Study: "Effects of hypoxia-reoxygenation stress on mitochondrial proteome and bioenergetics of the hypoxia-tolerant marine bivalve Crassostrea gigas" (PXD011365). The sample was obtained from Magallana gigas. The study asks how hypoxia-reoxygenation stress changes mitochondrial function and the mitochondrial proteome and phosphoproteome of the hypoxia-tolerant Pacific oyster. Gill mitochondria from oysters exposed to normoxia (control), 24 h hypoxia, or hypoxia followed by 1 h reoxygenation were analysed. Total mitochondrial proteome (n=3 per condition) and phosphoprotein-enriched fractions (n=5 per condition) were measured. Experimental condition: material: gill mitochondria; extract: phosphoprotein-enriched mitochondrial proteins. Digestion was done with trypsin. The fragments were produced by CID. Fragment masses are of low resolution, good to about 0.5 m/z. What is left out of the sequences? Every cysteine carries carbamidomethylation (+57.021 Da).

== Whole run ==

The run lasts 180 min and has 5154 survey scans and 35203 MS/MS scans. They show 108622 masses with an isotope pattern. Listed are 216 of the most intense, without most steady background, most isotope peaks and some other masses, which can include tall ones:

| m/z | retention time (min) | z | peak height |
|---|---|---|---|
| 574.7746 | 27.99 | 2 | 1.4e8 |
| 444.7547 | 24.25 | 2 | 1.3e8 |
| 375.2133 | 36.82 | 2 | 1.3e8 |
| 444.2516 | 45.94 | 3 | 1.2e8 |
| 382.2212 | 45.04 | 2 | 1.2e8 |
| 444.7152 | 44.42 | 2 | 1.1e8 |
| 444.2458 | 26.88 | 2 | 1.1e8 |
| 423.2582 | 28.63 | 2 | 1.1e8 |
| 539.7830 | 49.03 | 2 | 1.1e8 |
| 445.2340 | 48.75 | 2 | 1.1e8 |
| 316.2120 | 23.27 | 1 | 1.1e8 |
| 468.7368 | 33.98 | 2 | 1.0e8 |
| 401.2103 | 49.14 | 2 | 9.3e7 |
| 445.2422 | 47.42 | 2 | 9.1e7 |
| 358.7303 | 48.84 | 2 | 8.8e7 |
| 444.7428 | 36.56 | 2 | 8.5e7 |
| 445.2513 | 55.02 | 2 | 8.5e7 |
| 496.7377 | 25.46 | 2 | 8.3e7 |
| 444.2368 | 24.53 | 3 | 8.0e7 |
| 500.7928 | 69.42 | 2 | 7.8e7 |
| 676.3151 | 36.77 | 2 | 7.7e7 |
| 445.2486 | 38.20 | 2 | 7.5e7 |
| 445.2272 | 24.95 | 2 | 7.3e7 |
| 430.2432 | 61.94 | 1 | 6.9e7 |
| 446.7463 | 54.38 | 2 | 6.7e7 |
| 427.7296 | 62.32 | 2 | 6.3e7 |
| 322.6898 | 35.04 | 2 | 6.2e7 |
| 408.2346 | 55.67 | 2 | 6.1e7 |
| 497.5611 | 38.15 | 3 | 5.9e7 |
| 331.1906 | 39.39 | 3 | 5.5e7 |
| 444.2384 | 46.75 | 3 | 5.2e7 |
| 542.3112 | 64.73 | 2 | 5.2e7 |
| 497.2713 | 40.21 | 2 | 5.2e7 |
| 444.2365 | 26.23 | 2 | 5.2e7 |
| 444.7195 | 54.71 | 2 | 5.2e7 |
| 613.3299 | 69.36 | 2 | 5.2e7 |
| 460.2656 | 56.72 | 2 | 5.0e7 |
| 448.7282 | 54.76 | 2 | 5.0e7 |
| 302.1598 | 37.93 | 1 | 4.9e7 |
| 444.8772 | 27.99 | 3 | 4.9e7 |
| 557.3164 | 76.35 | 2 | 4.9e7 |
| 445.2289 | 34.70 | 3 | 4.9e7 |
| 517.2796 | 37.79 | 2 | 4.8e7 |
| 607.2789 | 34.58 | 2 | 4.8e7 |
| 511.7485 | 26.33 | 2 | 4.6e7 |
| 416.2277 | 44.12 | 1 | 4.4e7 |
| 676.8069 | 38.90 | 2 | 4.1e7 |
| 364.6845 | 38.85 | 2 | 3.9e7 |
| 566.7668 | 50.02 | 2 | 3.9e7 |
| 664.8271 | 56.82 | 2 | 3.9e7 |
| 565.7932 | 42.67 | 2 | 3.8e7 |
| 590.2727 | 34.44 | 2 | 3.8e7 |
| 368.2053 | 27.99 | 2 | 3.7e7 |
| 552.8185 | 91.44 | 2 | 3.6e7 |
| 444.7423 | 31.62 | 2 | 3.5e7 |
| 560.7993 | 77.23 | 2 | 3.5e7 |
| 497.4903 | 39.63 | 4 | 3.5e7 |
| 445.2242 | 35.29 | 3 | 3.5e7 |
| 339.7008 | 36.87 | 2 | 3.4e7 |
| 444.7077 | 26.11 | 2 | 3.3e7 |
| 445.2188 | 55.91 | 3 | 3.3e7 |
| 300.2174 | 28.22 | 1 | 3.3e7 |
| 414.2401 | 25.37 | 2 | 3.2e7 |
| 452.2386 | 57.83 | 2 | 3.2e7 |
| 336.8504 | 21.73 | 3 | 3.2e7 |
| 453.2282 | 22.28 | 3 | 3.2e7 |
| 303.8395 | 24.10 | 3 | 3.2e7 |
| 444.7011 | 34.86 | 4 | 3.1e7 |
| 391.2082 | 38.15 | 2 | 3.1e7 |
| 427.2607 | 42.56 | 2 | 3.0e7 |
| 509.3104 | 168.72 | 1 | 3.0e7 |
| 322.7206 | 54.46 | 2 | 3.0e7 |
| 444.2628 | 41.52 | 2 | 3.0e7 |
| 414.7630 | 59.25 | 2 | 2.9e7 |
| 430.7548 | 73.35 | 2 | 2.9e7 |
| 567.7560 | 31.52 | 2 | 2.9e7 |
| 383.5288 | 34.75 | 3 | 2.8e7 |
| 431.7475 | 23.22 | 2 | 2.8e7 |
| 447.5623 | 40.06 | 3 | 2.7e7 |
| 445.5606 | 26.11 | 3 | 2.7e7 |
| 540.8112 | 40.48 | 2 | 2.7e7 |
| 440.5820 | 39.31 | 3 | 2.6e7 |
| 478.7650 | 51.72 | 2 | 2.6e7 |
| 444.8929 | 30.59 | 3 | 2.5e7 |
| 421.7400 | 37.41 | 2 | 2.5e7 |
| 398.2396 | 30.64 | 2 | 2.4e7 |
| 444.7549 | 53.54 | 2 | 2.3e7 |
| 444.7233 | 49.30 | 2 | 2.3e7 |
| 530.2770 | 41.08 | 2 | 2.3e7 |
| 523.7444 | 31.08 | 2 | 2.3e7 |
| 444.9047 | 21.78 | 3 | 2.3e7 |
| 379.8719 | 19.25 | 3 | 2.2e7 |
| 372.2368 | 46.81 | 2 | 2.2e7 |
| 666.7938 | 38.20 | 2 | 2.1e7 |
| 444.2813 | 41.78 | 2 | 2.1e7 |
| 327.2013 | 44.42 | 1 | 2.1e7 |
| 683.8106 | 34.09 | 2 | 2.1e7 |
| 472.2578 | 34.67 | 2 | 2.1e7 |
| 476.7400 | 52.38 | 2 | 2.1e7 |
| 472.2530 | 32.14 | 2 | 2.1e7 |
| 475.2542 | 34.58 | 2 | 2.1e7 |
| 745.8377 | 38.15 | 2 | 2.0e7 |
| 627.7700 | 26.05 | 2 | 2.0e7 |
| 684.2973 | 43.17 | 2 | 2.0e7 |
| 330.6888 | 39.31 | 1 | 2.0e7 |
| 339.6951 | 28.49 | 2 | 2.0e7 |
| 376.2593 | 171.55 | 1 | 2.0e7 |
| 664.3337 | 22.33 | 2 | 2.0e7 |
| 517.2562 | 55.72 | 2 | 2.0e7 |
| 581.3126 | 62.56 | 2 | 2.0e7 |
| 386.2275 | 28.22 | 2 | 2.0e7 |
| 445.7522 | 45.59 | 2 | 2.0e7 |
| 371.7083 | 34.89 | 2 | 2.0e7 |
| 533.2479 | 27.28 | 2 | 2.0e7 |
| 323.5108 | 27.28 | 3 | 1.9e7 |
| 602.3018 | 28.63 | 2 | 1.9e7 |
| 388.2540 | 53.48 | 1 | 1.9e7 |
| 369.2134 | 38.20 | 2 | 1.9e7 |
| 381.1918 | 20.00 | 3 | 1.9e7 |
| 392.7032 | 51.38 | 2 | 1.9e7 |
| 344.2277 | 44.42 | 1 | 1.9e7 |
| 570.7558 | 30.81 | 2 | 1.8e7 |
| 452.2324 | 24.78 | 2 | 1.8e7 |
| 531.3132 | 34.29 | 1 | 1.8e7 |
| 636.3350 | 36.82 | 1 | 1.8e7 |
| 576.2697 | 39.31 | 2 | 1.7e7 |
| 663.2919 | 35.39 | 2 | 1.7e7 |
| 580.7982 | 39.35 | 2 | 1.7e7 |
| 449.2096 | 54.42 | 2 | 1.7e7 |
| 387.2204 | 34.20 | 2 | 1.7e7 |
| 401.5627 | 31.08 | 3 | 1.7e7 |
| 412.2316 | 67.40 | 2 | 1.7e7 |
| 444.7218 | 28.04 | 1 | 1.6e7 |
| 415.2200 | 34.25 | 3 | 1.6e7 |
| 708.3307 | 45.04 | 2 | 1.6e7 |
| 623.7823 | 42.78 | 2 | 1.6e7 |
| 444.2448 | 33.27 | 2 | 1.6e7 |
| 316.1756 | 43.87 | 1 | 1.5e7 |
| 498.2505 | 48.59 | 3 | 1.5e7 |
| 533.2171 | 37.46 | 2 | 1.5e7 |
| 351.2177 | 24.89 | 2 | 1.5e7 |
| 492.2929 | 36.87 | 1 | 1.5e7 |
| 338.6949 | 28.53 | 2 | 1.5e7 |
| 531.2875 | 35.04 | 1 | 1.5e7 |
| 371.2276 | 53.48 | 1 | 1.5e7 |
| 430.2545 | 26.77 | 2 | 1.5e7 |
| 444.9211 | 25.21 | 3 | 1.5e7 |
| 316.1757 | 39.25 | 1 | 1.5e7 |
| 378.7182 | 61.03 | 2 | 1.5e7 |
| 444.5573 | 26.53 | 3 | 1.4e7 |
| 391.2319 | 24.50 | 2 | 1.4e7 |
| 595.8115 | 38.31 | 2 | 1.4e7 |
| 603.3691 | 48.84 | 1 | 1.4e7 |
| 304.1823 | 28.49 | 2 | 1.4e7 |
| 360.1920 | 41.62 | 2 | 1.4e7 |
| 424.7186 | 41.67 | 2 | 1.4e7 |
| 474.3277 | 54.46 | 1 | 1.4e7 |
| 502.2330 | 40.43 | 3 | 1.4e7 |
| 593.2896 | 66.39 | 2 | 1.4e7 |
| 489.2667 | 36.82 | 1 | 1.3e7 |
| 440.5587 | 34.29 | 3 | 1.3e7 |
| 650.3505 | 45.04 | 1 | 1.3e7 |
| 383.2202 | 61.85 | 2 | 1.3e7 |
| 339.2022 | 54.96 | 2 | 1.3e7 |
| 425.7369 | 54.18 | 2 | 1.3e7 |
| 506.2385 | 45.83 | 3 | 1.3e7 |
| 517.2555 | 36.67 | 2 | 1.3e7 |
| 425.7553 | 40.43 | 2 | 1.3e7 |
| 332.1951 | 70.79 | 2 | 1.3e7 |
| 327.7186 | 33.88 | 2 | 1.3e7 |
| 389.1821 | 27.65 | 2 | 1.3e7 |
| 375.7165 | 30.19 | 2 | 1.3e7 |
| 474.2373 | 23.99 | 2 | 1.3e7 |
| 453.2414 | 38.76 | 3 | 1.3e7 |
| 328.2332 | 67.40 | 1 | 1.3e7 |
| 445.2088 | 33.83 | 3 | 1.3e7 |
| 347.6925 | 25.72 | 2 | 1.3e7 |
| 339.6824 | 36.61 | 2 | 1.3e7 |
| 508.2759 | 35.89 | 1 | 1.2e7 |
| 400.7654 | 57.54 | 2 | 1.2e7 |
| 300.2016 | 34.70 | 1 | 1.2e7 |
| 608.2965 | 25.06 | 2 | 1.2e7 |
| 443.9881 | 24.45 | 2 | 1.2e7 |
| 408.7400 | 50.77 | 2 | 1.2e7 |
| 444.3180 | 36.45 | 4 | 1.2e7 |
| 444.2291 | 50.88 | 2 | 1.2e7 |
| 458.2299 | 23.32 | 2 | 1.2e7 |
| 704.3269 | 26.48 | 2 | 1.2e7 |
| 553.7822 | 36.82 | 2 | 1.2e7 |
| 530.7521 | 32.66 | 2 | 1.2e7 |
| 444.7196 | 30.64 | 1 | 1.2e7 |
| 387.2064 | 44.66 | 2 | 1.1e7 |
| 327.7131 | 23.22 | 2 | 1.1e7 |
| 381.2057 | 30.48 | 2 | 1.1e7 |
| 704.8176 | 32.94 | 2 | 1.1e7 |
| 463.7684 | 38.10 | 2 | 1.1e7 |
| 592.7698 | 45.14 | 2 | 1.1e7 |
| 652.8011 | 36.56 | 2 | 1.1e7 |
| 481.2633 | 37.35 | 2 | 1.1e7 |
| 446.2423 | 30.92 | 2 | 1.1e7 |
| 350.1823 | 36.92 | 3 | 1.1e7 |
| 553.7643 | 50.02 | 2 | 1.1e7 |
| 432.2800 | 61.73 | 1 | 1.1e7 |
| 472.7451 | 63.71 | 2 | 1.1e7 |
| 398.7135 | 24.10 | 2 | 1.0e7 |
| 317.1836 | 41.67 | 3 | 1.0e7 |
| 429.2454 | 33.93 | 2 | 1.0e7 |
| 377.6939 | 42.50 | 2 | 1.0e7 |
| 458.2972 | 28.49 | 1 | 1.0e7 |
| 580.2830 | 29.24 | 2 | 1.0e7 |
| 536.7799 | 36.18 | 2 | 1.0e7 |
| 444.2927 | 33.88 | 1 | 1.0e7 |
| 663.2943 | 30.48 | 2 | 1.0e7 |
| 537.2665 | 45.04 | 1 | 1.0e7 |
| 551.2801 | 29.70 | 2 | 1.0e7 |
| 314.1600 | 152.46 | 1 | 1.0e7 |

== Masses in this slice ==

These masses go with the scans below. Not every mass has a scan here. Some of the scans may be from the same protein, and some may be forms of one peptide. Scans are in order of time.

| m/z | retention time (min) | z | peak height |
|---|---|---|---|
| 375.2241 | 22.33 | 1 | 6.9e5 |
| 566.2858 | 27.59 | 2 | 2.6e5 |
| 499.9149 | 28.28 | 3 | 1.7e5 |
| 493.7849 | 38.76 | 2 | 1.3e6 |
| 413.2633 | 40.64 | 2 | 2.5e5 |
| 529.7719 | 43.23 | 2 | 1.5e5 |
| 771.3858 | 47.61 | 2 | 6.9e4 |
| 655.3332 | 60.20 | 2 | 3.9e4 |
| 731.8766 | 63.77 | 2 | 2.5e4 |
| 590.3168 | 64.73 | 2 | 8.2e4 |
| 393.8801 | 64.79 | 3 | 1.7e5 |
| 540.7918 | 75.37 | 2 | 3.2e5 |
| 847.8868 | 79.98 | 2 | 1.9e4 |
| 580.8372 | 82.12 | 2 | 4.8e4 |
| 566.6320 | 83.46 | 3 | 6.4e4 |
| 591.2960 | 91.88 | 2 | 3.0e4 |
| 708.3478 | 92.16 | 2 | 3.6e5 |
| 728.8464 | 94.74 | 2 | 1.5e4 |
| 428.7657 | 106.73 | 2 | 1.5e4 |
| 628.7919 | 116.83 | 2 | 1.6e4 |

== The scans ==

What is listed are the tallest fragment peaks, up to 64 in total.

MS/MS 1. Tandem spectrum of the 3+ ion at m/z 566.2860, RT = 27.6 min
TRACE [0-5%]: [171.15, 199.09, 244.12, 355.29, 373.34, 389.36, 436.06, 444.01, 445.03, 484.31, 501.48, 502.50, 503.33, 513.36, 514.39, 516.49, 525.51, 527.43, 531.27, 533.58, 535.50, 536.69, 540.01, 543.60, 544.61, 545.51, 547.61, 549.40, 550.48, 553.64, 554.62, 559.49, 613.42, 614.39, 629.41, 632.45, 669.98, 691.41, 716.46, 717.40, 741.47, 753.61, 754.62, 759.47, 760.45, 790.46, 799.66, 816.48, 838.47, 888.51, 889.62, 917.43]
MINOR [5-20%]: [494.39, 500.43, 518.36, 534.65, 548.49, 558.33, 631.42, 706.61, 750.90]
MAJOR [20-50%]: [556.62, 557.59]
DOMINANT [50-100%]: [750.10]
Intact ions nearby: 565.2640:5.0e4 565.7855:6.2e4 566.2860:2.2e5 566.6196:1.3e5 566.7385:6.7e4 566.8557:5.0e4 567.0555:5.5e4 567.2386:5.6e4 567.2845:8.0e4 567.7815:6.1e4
Annotated peaks: no ion series assigned
Candidate peptides: unidentified

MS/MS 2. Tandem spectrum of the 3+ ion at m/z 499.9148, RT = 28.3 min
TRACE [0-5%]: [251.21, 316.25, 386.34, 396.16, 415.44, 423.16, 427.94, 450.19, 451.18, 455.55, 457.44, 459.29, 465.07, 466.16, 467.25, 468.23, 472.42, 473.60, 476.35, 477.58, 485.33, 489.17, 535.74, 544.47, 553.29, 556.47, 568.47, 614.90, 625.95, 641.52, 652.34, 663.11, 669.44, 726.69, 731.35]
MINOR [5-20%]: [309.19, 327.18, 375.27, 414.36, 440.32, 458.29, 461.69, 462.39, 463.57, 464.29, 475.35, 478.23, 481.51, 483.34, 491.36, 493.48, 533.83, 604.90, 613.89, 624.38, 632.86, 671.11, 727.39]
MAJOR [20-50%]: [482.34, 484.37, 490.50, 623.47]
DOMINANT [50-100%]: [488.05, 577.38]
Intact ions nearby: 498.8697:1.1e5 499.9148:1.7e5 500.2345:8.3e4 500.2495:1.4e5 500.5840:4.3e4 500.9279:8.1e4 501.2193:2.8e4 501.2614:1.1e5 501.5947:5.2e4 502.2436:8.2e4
Annotated peaks: 327.18 is b(3)-H2O, 375.27 is y(3), 484.37 is y(9)++, 533.83 is y(10)++, 577.38 is y(11)++
Candidate peptides: {"ESQSVHPDGSVVTR": "low"}
Source protein: Vitellogenin (A0A8W8LNZ3, Magallana gigas), if the peptide is right

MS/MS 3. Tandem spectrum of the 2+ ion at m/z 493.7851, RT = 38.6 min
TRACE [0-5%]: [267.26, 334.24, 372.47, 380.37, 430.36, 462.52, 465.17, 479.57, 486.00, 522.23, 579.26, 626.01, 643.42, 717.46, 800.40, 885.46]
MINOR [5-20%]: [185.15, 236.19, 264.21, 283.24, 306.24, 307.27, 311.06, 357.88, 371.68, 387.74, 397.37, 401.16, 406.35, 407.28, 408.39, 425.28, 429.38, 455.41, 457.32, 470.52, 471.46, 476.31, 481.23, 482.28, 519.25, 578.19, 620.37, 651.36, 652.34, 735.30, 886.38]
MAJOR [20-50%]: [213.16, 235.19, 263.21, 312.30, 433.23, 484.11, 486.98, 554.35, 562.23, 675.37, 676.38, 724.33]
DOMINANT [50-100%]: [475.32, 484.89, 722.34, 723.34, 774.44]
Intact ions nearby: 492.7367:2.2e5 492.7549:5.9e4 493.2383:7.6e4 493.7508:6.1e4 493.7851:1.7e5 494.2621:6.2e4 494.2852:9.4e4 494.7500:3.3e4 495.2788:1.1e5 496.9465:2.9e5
Annotated peaks: 185.15 is a(2), 213.16 is b(2), 312.30 is b(3), 387.74 is y(7)++, 397.37 is a(4), 407.28 is b(4)-H2O, 425.28 is b(4), 433.23 is y(4), 484.89 is parent-H2O++, 554.35 is b(5), 562.23 is y(5), 675.37 is y(6), 774.44 is y(7)
Candidate peptides: {"IVVIEGSNR": "high"}
Source protein: Protoporphyrinogen oxidase (CGI_10006854, K1PMP3, Magallana gigas)

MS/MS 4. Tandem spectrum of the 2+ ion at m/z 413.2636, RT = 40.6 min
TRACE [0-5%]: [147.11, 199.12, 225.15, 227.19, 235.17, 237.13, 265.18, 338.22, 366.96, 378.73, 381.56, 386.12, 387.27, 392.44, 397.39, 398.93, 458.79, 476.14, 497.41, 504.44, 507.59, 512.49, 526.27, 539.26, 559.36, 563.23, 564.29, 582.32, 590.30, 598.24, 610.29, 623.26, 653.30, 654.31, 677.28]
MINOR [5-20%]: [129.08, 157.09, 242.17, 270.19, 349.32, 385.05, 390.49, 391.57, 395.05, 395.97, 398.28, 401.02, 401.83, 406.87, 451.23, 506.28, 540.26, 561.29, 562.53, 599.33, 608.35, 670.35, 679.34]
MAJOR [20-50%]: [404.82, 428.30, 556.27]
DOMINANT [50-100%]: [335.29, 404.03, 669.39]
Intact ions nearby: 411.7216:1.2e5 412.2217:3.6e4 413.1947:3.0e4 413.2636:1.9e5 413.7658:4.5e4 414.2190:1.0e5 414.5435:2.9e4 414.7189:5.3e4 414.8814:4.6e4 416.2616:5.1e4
Annotated peaks: 129.08 is a(2) or y(1)-H2O, 147.11 is y(1), 157.09 is b(2), 242.17 is a(3), 270.19 is b(3), 335.29 is y(6)++, 385.05 is y(7)++, 398.28 is b(4), 404.03 is parent-H2O++, 428.30 is y(4), 556.27 is y(5), 590.30 is b(6)-H2O, 608.35 is b(6), 669.39 is y(6), 670.35 is y(6) iso1, 679.34 is b(7)
Candidate peptides: {"GVLQPIAK": "high"}
Source protein: Mitochondria-eating protein C-terminal domain-containing protein (CGI_10004223, K1Q8X7, Magallana gigas)

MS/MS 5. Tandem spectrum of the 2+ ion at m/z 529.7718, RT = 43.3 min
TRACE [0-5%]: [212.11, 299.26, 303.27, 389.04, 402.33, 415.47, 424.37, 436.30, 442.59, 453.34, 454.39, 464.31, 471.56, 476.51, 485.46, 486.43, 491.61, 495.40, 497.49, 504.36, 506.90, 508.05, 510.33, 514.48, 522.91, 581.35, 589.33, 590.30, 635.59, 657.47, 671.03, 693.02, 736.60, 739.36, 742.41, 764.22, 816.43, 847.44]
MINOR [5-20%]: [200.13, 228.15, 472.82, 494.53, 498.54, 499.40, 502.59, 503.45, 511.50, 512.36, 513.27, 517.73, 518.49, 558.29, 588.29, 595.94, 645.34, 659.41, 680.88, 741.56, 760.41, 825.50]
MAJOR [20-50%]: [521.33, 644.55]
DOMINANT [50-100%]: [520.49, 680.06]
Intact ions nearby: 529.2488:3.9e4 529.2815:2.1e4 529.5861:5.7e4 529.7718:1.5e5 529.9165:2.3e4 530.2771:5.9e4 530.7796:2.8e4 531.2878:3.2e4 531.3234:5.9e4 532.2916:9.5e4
Annotated peaks: 212.11 is b(2), 299.26 is b(3), 303.27 is y(2), 402.33 is y(3), 472.82 is y(8)++, 520.49 is parent-H2O++, 588.29 is y(4), 589.33 is y(4) iso1, 659.41 is y(5), 739.36 is b(7)-NH3, 760.41 is y(6), 847.44 is y(7)
Candidate peptides: {"NPSTAWVQR": "high"}
Source protein: Dehydrogenase/reductase SDR family member 1 (A0A8W8JSN0, Magallana gigas)

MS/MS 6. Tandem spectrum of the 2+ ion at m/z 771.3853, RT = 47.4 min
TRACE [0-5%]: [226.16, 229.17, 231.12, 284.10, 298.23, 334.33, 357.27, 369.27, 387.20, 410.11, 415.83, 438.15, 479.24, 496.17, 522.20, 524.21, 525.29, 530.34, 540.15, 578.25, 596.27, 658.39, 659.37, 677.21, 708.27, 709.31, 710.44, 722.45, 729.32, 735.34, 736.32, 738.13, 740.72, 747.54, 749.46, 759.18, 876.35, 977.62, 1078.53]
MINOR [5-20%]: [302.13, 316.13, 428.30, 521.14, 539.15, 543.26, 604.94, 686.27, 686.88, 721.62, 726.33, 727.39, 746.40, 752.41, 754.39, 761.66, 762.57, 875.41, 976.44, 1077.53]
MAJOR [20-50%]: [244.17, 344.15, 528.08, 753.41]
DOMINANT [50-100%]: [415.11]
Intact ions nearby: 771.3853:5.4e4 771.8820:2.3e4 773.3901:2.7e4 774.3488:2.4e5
Annotated peaks: 316.13 is b(3)-H2O, 530.34 is y(4), 686.27 is y(11)++, 729.32 is y(6)-NH3, 746.40 is y(6), 747.54 is y(6) iso1, 762.57 is parent-H2O++, 875.41 is y(7), 876.35 is y(7) iso1, 976.44 is y(8), 977.62 is y(8) iso1, 1077.53 is y(9), 1078.53 is y(9) iso1
Candidate peptides: {"VAYMTTESELNKR": "high"}
Source protein: Counting factor associated protein D (A0A8W8NL12, Magallana gigas)

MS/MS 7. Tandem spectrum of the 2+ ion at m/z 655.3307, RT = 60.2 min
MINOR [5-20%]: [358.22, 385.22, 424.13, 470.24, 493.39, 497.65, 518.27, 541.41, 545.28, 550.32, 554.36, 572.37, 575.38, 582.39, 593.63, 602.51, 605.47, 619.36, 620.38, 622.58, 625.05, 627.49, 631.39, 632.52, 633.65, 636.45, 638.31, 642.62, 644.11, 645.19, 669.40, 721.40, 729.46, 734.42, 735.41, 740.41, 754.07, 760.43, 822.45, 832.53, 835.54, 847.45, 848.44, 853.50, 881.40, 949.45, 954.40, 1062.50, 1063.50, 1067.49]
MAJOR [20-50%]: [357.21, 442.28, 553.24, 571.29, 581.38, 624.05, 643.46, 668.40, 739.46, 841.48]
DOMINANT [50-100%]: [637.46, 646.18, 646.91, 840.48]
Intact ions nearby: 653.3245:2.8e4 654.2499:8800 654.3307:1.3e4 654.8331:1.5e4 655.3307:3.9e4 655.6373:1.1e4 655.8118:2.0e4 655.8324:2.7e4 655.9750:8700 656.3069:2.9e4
Annotated peaks: 357.21 is b(3), 358.22 is b(3) iso1, 385.22 is y(3), 442.28 is a(4), 470.24 is b(4), 553.24 is b(5)-H2O, 571.29 is b(5), 572.37 is b(5) iso1, 581.38 is y(5), 582.39 is y(5) iso1, 646.18 is parent-H2O++, 668.40 is y(6), 669.40 is y(6) iso1, 721.40 is y(7)-H2O, 729.46 is b(7), 739.46 is y(7), 740.41 is y(7) iso1, 822.45 is y(8)-H2O, 840.48 is y(8), 841.48 is y(8) iso1, 1062.50 is b(10), 1063.50 is b(10) iso1, 1067.49 is y(10)
Candidate peptides: {"(-17.03)-QMNITASPVHTK": "high"}
Source protein: Protoporphyrinogen oxidase (CGI_10006854, K1PMP3, Magallana gigas)

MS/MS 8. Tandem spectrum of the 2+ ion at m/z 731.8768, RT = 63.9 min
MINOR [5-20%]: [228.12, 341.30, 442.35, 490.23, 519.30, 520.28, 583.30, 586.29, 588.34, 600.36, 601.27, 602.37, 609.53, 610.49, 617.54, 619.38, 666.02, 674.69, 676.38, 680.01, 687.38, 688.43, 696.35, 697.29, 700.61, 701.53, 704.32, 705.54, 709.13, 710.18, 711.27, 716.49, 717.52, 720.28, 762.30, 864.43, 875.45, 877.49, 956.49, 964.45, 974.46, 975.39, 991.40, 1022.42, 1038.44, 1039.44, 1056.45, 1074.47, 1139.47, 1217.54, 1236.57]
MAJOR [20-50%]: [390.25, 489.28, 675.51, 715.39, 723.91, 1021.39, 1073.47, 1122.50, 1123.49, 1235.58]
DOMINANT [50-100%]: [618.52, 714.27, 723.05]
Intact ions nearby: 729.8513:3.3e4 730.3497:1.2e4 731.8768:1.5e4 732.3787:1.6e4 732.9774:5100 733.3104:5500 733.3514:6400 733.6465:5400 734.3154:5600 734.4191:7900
Annotated peaks: 341.30 is b(3), 390.25 is y(4), 442.35 is b(4), 489.28 is y(5), 490.23 is y(5) iso1, 586.29 is b(6), 588.34 is y(6), 618.52 is y(13)++, 666.02 is y(14)-H2O++, 675.51 is y(7), 676.38 is y(7) iso1, 723.05 is parent-H2O++, 762.30 is y(8), 875.45 is b(9), 877.49 is y(9), 956.49 is b(10)-H2O, 964.45 is y(10), 974.46 is b(10), 975.39 is b(10) iso1, 1021.39 is y(11), 1022.42 is y(11) iso1, 1056.45 is b(11)-NH3, 1073.47 is b(11), 1074.47 is b(11) iso1, 1122.50 is y(12), 1123.49 is y(12) iso1, 1235.58 is y(13), 1236.57 is y(13) iso1
Candidate peptides: {"NIITGSN(+0.98)SSVVGSAR": "high"}
Source protein: Apolipoprotein D (CGI_10018491, K1PRB6, Magallana gigas)

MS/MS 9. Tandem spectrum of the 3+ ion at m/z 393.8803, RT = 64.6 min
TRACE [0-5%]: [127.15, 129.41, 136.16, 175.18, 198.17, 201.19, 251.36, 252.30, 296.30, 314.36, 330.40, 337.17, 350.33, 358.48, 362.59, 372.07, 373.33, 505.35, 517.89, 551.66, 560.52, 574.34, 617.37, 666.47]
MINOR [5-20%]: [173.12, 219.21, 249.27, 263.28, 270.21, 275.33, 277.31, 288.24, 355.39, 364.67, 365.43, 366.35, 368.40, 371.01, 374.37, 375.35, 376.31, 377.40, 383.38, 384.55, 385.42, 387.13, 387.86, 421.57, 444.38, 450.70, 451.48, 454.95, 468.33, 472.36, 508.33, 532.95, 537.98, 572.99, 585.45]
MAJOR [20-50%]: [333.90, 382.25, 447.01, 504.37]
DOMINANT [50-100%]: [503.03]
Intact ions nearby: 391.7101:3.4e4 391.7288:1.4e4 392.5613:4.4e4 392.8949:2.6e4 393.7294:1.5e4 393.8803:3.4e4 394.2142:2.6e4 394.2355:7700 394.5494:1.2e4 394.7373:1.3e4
Annotated peaks: 136.16 is imm. Y, 173.12 is b(2), 275.33 is y(2), 288.24 is b(3), 333.90 is y(5)++, 447.01 is y(7)++, 503.03 is y(4), 504.37 is y(8)++, 532.95 is y(9)++, 666.47 is y(5)
Candidate peptides: {"DGDLIYIDKK": "high"}
Source protein: B box-type domain-containing protein (A0A8W8MF18, Magallana gigas)

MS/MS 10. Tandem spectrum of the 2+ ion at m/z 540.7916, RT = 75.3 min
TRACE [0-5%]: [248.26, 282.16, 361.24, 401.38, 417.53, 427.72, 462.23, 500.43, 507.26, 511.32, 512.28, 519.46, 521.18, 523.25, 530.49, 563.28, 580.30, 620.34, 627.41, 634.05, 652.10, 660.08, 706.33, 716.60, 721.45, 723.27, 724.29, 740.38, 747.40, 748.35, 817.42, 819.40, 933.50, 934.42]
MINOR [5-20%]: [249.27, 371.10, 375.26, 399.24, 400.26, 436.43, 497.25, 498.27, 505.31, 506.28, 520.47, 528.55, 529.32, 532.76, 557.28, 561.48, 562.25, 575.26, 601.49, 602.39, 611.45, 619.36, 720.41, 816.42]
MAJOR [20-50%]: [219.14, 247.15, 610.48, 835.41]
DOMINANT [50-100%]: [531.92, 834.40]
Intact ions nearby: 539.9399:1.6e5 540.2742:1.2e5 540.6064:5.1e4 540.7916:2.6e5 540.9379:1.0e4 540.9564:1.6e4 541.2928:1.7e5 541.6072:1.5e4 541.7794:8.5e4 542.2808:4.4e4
Annotated peaks: 219.14 is a(2), 247.15 is b(2), 361.24 is b(3), 375.26 is y(3), 462.23 is b(4), 506.28 is y(4), 507.26 is y(4) iso1, 531.92 is parent-H2O++, 557.28 is b(5)-H2O, 575.26 is b(5), 602.39 is y(5)-NH3, 619.36 is y(5), 620.34 is y(5) iso1, 706.33 is b(6), 720.41 is y(6), 721.45 is y(6) iso1, 816.42 is y(7)-H2O, 819.40 is b(7), 834.40 is y(7), 835.41 is y(7) iso1, 933.50 is y(8), 934.42 is b(8)
Candidate peptides: {"FVNTIMLDK": "high"}
Source protein: Uncharacterized protein (A0A8W8NBI4, Magallana gigas)

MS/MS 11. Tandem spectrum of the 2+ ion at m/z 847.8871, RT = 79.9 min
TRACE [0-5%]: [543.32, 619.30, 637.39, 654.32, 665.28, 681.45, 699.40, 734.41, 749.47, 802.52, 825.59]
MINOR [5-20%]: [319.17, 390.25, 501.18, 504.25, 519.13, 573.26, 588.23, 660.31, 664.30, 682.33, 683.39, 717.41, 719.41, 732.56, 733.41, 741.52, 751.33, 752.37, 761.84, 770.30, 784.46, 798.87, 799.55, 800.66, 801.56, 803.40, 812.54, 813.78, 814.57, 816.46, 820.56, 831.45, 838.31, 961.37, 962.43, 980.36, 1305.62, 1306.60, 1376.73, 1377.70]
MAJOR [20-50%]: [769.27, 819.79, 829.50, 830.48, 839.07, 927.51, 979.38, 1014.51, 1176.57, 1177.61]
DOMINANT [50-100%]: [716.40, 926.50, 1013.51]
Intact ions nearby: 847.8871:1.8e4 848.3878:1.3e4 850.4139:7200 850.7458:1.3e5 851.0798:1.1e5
Annotated peaks: 319.17 is b(3), 390.25 is b(4), 501.18 is b(5)-H2O, 504.25 is y(4), 519.13 is b(5), 619.30 is y(5), 654.32 is a(6), 664.30 is b(6)-H2O, 665.28 is b(6)-H2O iso1, 682.33 is b(6), 683.39 is b(6) iso1, 699.40 is y(6)-NH3, 716.40 is y(6), 717.41 is y(6) iso1, 751.33 is b(7)-H2O, 752.37 is b(7)-H2O iso1, 769.27 is b(7), 770.30 is b(7) iso1, 829.50 is y(7), 838.31 is a(8), 839.07 is parent-H2O++, 926.50 is y(8), 927.51 is y(8) iso1, 961.37 is b(9)-H2O, 979.38 is b(9), 980.36 is b(9) iso1, 1013.51 is y(9), 1014.51 is y(9) iso1, 1176.57 is y(10), 1177.61 is y(10) iso1, 1305.62 is y(11), 1376.73 is y(12), 1377.70 is y(12) iso1
Candidate peptides: {"CSAAEYSPLPDDTIR": "high"}
Source protein: Apolipoprotein D (CGI_10018491, K1PRB6, Magallana gigas)

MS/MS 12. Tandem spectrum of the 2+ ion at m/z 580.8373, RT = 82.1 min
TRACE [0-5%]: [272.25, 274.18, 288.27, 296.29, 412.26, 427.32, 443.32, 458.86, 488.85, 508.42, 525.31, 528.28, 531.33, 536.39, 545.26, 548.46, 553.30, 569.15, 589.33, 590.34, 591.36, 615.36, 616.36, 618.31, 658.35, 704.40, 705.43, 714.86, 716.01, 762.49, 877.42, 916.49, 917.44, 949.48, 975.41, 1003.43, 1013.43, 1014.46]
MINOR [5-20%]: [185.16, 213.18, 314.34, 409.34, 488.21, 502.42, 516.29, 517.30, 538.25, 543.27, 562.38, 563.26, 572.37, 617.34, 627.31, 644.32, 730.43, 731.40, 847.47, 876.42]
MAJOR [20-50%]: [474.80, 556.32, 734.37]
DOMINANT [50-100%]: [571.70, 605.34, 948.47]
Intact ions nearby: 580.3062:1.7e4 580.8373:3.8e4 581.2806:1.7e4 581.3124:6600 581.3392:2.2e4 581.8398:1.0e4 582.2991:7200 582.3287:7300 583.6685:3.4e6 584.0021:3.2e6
Annotated peaks: 185.16 is a(2), 213.18 is b(2), 314.34 is b(3), 409.34 is b(4)-H2O, 427.32 is b(4), 474.80 is y(8)++, 508.42 is y(4), 531.33 is y(9)++, 538.25 is b(5)-H2O, 556.32 is b(5), 571.70 is parent-H2O++, 605.34 is y(5), 734.37 is y(6), 847.47 is y(7), 948.47 is y(8), 949.48 is y(8) iso1
Candidate peptides: {"VITIEPGLYR": "high"}
Source protein: D-beta-hydroxybutyrate dehydrogenase, mitochondrial (A0A8W8P0Y4, Magallana gigas)

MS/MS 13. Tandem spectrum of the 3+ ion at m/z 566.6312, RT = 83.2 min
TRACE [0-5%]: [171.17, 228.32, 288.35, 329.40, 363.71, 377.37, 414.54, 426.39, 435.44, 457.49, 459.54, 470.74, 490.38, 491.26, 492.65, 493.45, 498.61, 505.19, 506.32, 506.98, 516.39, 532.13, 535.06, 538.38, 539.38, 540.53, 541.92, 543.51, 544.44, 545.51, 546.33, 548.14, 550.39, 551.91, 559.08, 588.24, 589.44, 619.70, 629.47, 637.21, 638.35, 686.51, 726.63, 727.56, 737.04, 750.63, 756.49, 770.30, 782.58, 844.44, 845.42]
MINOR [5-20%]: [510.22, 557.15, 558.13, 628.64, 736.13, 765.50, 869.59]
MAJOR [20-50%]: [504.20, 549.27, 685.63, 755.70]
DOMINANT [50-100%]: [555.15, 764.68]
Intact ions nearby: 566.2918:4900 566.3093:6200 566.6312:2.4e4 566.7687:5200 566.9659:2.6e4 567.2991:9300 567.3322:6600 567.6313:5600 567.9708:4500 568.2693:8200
Annotated peaks: 470.74 is y(8)++, 490.38 is y(4), 504.20 is y(14)-H2O+++, 506.32 is y(9)++, 510.22 is y(14)+++, 555.15 is b(11)++ or b(6)-NH3, 628.64 is y(11)++, 685.63 is y(12)++, 736.13 is y(13)++, 755.70 is y(14)-H2O++ or y(14)-NH3++, 764.68 is y(14)++
Candidate peptides: {"GLGTNEDAITHVITTR": "high"}
Source protein: Annexin (A0A8W8IQE1, Magallana gigas)

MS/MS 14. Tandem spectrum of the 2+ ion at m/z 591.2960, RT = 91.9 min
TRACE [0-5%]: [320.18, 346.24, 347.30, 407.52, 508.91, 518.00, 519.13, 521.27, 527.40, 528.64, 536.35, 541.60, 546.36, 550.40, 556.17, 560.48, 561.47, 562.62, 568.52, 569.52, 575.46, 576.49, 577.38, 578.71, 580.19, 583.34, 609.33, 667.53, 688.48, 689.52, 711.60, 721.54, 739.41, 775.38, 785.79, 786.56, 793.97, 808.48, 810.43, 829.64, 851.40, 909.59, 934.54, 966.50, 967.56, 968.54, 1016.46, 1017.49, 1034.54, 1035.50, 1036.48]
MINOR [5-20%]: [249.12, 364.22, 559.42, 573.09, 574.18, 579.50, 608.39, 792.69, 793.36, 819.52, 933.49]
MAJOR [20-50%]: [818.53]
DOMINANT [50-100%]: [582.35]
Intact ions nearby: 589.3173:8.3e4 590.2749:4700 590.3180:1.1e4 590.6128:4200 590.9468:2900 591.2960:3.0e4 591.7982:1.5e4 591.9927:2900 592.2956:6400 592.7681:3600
Annotated peaks: 249.12 is b(2), 346.24 is b(3)-H2O, 364.22 is b(3), 518.00 is y(9)++, 521.27 is y(4), 582.35 is parent-H2O++, 608.39 is y(5), 609.33 is y(5) iso1, 721.54 is y(6), 775.38 is b(7), 818.53 is y(7), 819.52 is y(7) iso1, 933.49 is y(8), 934.54 is y(8) iso1, 1034.54 is y(9), 1035.50 is b(9), 1036.48 is b(9) iso1
Candidate peptides: {"M(+15.99)TDPISNFIK": "high"}
Source protein: Uncharacterized protein (A0A8W8NBI4, Magallana gigas)

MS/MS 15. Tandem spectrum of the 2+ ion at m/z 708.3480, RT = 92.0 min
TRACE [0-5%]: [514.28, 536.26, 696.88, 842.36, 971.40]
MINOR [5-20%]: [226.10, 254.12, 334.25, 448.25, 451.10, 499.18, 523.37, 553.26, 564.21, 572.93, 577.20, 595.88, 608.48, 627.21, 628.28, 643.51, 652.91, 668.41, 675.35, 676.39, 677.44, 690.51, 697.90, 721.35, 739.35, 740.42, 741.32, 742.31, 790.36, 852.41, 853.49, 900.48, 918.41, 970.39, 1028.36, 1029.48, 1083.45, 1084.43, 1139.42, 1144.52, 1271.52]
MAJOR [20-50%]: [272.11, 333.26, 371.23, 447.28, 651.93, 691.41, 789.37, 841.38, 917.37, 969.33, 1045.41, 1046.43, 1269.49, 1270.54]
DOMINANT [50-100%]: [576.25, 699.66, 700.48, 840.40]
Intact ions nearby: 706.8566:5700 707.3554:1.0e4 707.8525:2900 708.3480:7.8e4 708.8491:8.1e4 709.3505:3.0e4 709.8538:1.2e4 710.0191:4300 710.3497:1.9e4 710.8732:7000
Annotated peaks: 254.12 is b(3)-H2O, 272.11 is b(3), 333.26 is y(2), 371.23 is b(4), 447.28 is y(3), 448.25 is y(3) iso1, 499.18 is b(5), 514.28 is y(8)-H2O++, 523.37 is y(8)++, 572.93 is y(9)++, 576.25 is y(4), 577.20 is y(4) iso1, 608.48 is y(10)++, 627.21 is b(6), 628.28 is b(6) iso1, 651.93 is y(11)++, 675.35 is y(5), 676.39 is y(5) iso1, 699.66 is parent-H2O++, 741.32 is b(7), 742.31 is b(7) iso1, 789.37 is y(6), 790.36 is y(6) iso1, 840.40 is b(8), 841.38 is b(8) iso1, 900.48 is y(7)-NH3, 917.37 is y(7), 918.41 is y(7) iso1, 969.33 is b(9), 970.39 is b(9) iso1, 1045.41 is y(8), 1046.43 is y(8) iso1, 1083.45 is b(10), 1084.43 is b(10) iso1, 1144.52 is y(9), 1269.49 is b(11), 1270.54 is b(11) iso1
Candidate peptides: {"(+42.01)-ASAVQQNVENWK": "high"}
Source protein: Receptor expression-enhancing protein (A0A8W8HL13, Magallana gigas)

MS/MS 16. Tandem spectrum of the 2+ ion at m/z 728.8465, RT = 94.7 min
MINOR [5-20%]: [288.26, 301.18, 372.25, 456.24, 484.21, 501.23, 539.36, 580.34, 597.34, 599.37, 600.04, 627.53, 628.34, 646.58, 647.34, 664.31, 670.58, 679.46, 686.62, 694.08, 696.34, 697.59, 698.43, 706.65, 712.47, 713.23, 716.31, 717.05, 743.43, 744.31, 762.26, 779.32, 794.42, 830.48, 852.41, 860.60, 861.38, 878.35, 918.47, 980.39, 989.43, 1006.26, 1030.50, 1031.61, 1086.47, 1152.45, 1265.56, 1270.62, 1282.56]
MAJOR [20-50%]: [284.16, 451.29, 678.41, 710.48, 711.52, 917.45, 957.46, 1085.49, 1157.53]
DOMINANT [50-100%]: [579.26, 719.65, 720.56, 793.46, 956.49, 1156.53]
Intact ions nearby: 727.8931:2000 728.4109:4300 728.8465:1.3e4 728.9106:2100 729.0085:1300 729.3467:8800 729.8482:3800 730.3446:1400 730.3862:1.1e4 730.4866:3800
Annotated peaks: 284.16 is b(2)-NH3, 288.26 is y(2), 301.18 is b(2), 372.25 is b(3), 451.29 is y(3), 484.21 is b(4)-NH3, 501.23 is b(4), 579.26 is y(4), 580.34 is y(4) iso1, 647.34 is b(5)-NH3, 664.31 is b(5), 678.41 is y(5), 679.46 is y(5) iso1, 719.65 is parent-H2O++, 762.26 is b(6)-NH3, 779.32 is b(6), 793.46 is y(6), 794.42 is y(6) iso1, 861.38 is b(7)-NH3, 878.35 is b(7), 956.49 is y(7), 957.46 is y(7) iso1, 989.43 is b(8)-NH3, 1085.49 is y(8), 1086.47 is y(8) iso1, 1152.45 is b(9)-NH3, 1156.53 is y(9), 1157.53 is y(9) iso1, 1265.56 is b(10)-NH3, 1270.62 is y(10), 1282.56 is b(10)
Candidate peptides: {"WNAEYDVQYLR": "high"}
Source protein: Annexin (A0A8W8IQE1, Magallana gigas)

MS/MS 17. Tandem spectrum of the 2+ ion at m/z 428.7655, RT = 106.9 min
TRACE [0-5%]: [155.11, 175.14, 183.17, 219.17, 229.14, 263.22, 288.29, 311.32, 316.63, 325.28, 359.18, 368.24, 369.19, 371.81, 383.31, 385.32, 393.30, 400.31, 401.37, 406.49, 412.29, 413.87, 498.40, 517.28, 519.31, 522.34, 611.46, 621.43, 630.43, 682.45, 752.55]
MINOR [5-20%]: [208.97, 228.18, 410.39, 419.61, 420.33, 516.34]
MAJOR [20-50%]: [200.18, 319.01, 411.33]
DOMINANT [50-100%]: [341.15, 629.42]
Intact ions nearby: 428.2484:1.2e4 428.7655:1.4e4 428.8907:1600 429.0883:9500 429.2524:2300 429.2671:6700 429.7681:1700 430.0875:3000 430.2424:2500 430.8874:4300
Annotated peaks: 200.18 is a(2), 228.18 is b(2), 341.15 is b(3), 371.81 is y(6)++, 401.37 is y(3), 419.61 is parent-H2O++, 516.34 is y(4), 517.28 is y(4) iso1, 629.42 is y(5), 630.43 is y(5) iso1
Candidate peptides: {"NIIDLIR": "fairly high"}
Source protein: Vitellogenin (A0A8W8LNZ3, Magallana gigas)

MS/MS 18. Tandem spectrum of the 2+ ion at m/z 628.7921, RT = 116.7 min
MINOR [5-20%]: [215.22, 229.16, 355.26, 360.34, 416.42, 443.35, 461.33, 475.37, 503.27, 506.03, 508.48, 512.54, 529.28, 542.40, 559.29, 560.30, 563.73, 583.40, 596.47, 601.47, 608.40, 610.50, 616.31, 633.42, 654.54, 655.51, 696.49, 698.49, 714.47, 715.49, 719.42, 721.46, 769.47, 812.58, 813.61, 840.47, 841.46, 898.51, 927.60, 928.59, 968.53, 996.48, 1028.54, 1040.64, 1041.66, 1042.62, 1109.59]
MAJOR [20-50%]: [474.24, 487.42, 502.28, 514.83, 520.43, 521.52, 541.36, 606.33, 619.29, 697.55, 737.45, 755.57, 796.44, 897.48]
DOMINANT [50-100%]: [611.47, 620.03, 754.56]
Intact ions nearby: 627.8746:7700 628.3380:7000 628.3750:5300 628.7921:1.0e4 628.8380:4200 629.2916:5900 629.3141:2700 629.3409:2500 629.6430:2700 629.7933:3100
Annotated peaks: 229.16 is b(2), 360.34 is y(3) or b(3), 443.35 is b(4)-H2O, 461.33 is b(4), 502.28 is y(4)-H2O, 514.83 is y(8)++, 520.43 is y(4), 606.33 is b(5)-H2O, 616.31 is y(5)-NH3, 620.03 is parent-H2O++, 633.42 is y(5), 719.42 is b(6)-H2O, 737.45 is b(6), 796.44 is y(6), 897.48 is y(7), 898.51 is y(7) iso1, 968.53 is b(8), 1028.54 is y(8)
Candidate peptides: {"DLMTYLCANR": "high"}
Source protein: Canopy-like protein 3 (CGI_10025608, K1QUP8, Magallana gigas)

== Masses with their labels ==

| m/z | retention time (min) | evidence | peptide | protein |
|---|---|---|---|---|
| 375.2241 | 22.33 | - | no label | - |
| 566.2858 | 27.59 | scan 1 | no label | - |
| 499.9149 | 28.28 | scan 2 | ESQSVHPDGSVVTR (only a guess) | Vitellogenin (A0A8W8LNZ3), if the peptide is right |
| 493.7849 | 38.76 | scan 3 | IVVIEGSNR | Protoporphyrinogen oxidase (K1PMP3) |
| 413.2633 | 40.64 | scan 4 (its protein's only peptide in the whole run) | GVLQPIAK | Mitochondria-eating protein C-terminal domain-containing protein (K1Q8X7) (rests on one peptide) |
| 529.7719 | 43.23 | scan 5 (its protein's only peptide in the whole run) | NPSTAWVQR | Dehydrogenase/reductase SDR family member 1 (A0A8W8JSN0) (rests on one peptide) |
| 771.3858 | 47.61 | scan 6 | VAYMTTESELNKR | Counting factor associated protein D (A0A8W8NL12) |
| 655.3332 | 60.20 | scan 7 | (-17.03)-QMNITASPVHTK | Protoporphyrinogen oxidase (K1PMP3) |
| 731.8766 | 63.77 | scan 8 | NIITGSN(+0.98)SSVVGSAR | Apolipoprotein D (K1PRB6) |
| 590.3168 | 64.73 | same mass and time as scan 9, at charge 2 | DGDLIYIDKK | B box-type domain-containing protein (A0A8W8MF18) |
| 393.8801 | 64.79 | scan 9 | DGDLIYIDKK | B box-type domain-containing protein (A0A8W8MF18) |
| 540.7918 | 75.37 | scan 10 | FVNTIMLDK | Uncharacterized protein (A0A8W8NBI4) |
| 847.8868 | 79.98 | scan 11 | CSAAEYSPLPDDTIR | Apolipoprotein D (K1PRB6) |
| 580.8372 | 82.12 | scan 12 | VITIEPGLYR | D-beta-hydroxybutyrate dehydrogenase, mitochondrial (A0A8W8P0Y4) |
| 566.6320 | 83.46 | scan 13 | GLGTNEDAITHVITTR | Annexin (A0A8W8IQE1) |
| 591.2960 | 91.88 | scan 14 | M(+15.99)TDPISNFIK | Uncharacterized protein (A0A8W8NBI4) |
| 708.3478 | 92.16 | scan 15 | (+42.01)-ASAVQQNVENWK | Receptor expression-enhancing protein (A0A8W8HL13) |
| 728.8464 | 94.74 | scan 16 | WNAEYDVQYLR | Annexin (A0A8W8IQE1) |
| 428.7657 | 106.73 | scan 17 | NIIDLIR | Vitellogenin (A0A8W8LNZ3) |
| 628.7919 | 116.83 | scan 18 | DLMTYLCANR | Canopy-like protein 3 (K1QUP8) |

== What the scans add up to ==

- Scans 3 and 7: 2 peptides of Protoporphyrinogen oxidase (CGI_10006854, K1PMP3, Magallana gigas). These scans cover residues 31-39 and 409-420 of its 487 residues.
- Scans 8 and 11: 2 peptides of Apolipoprotein D (CGI_10018491, K1PRB6, Magallana gigas). These scans cover residues 62-76 and 83-97 of its 189 residues.
- Scans 10 and 14: 2 peptides of Uncharacterized protein (A0A8W8NBI4, Magallana gigas). These scans cover residues 41-50 and 113-121 of its 326 residues.
- Scans 13 and 16: 2 peptides of Annexin (A0A8W8IQE1, Magallana gigas). These scans cover residues 271-281 and 286-301 of its 609 residues.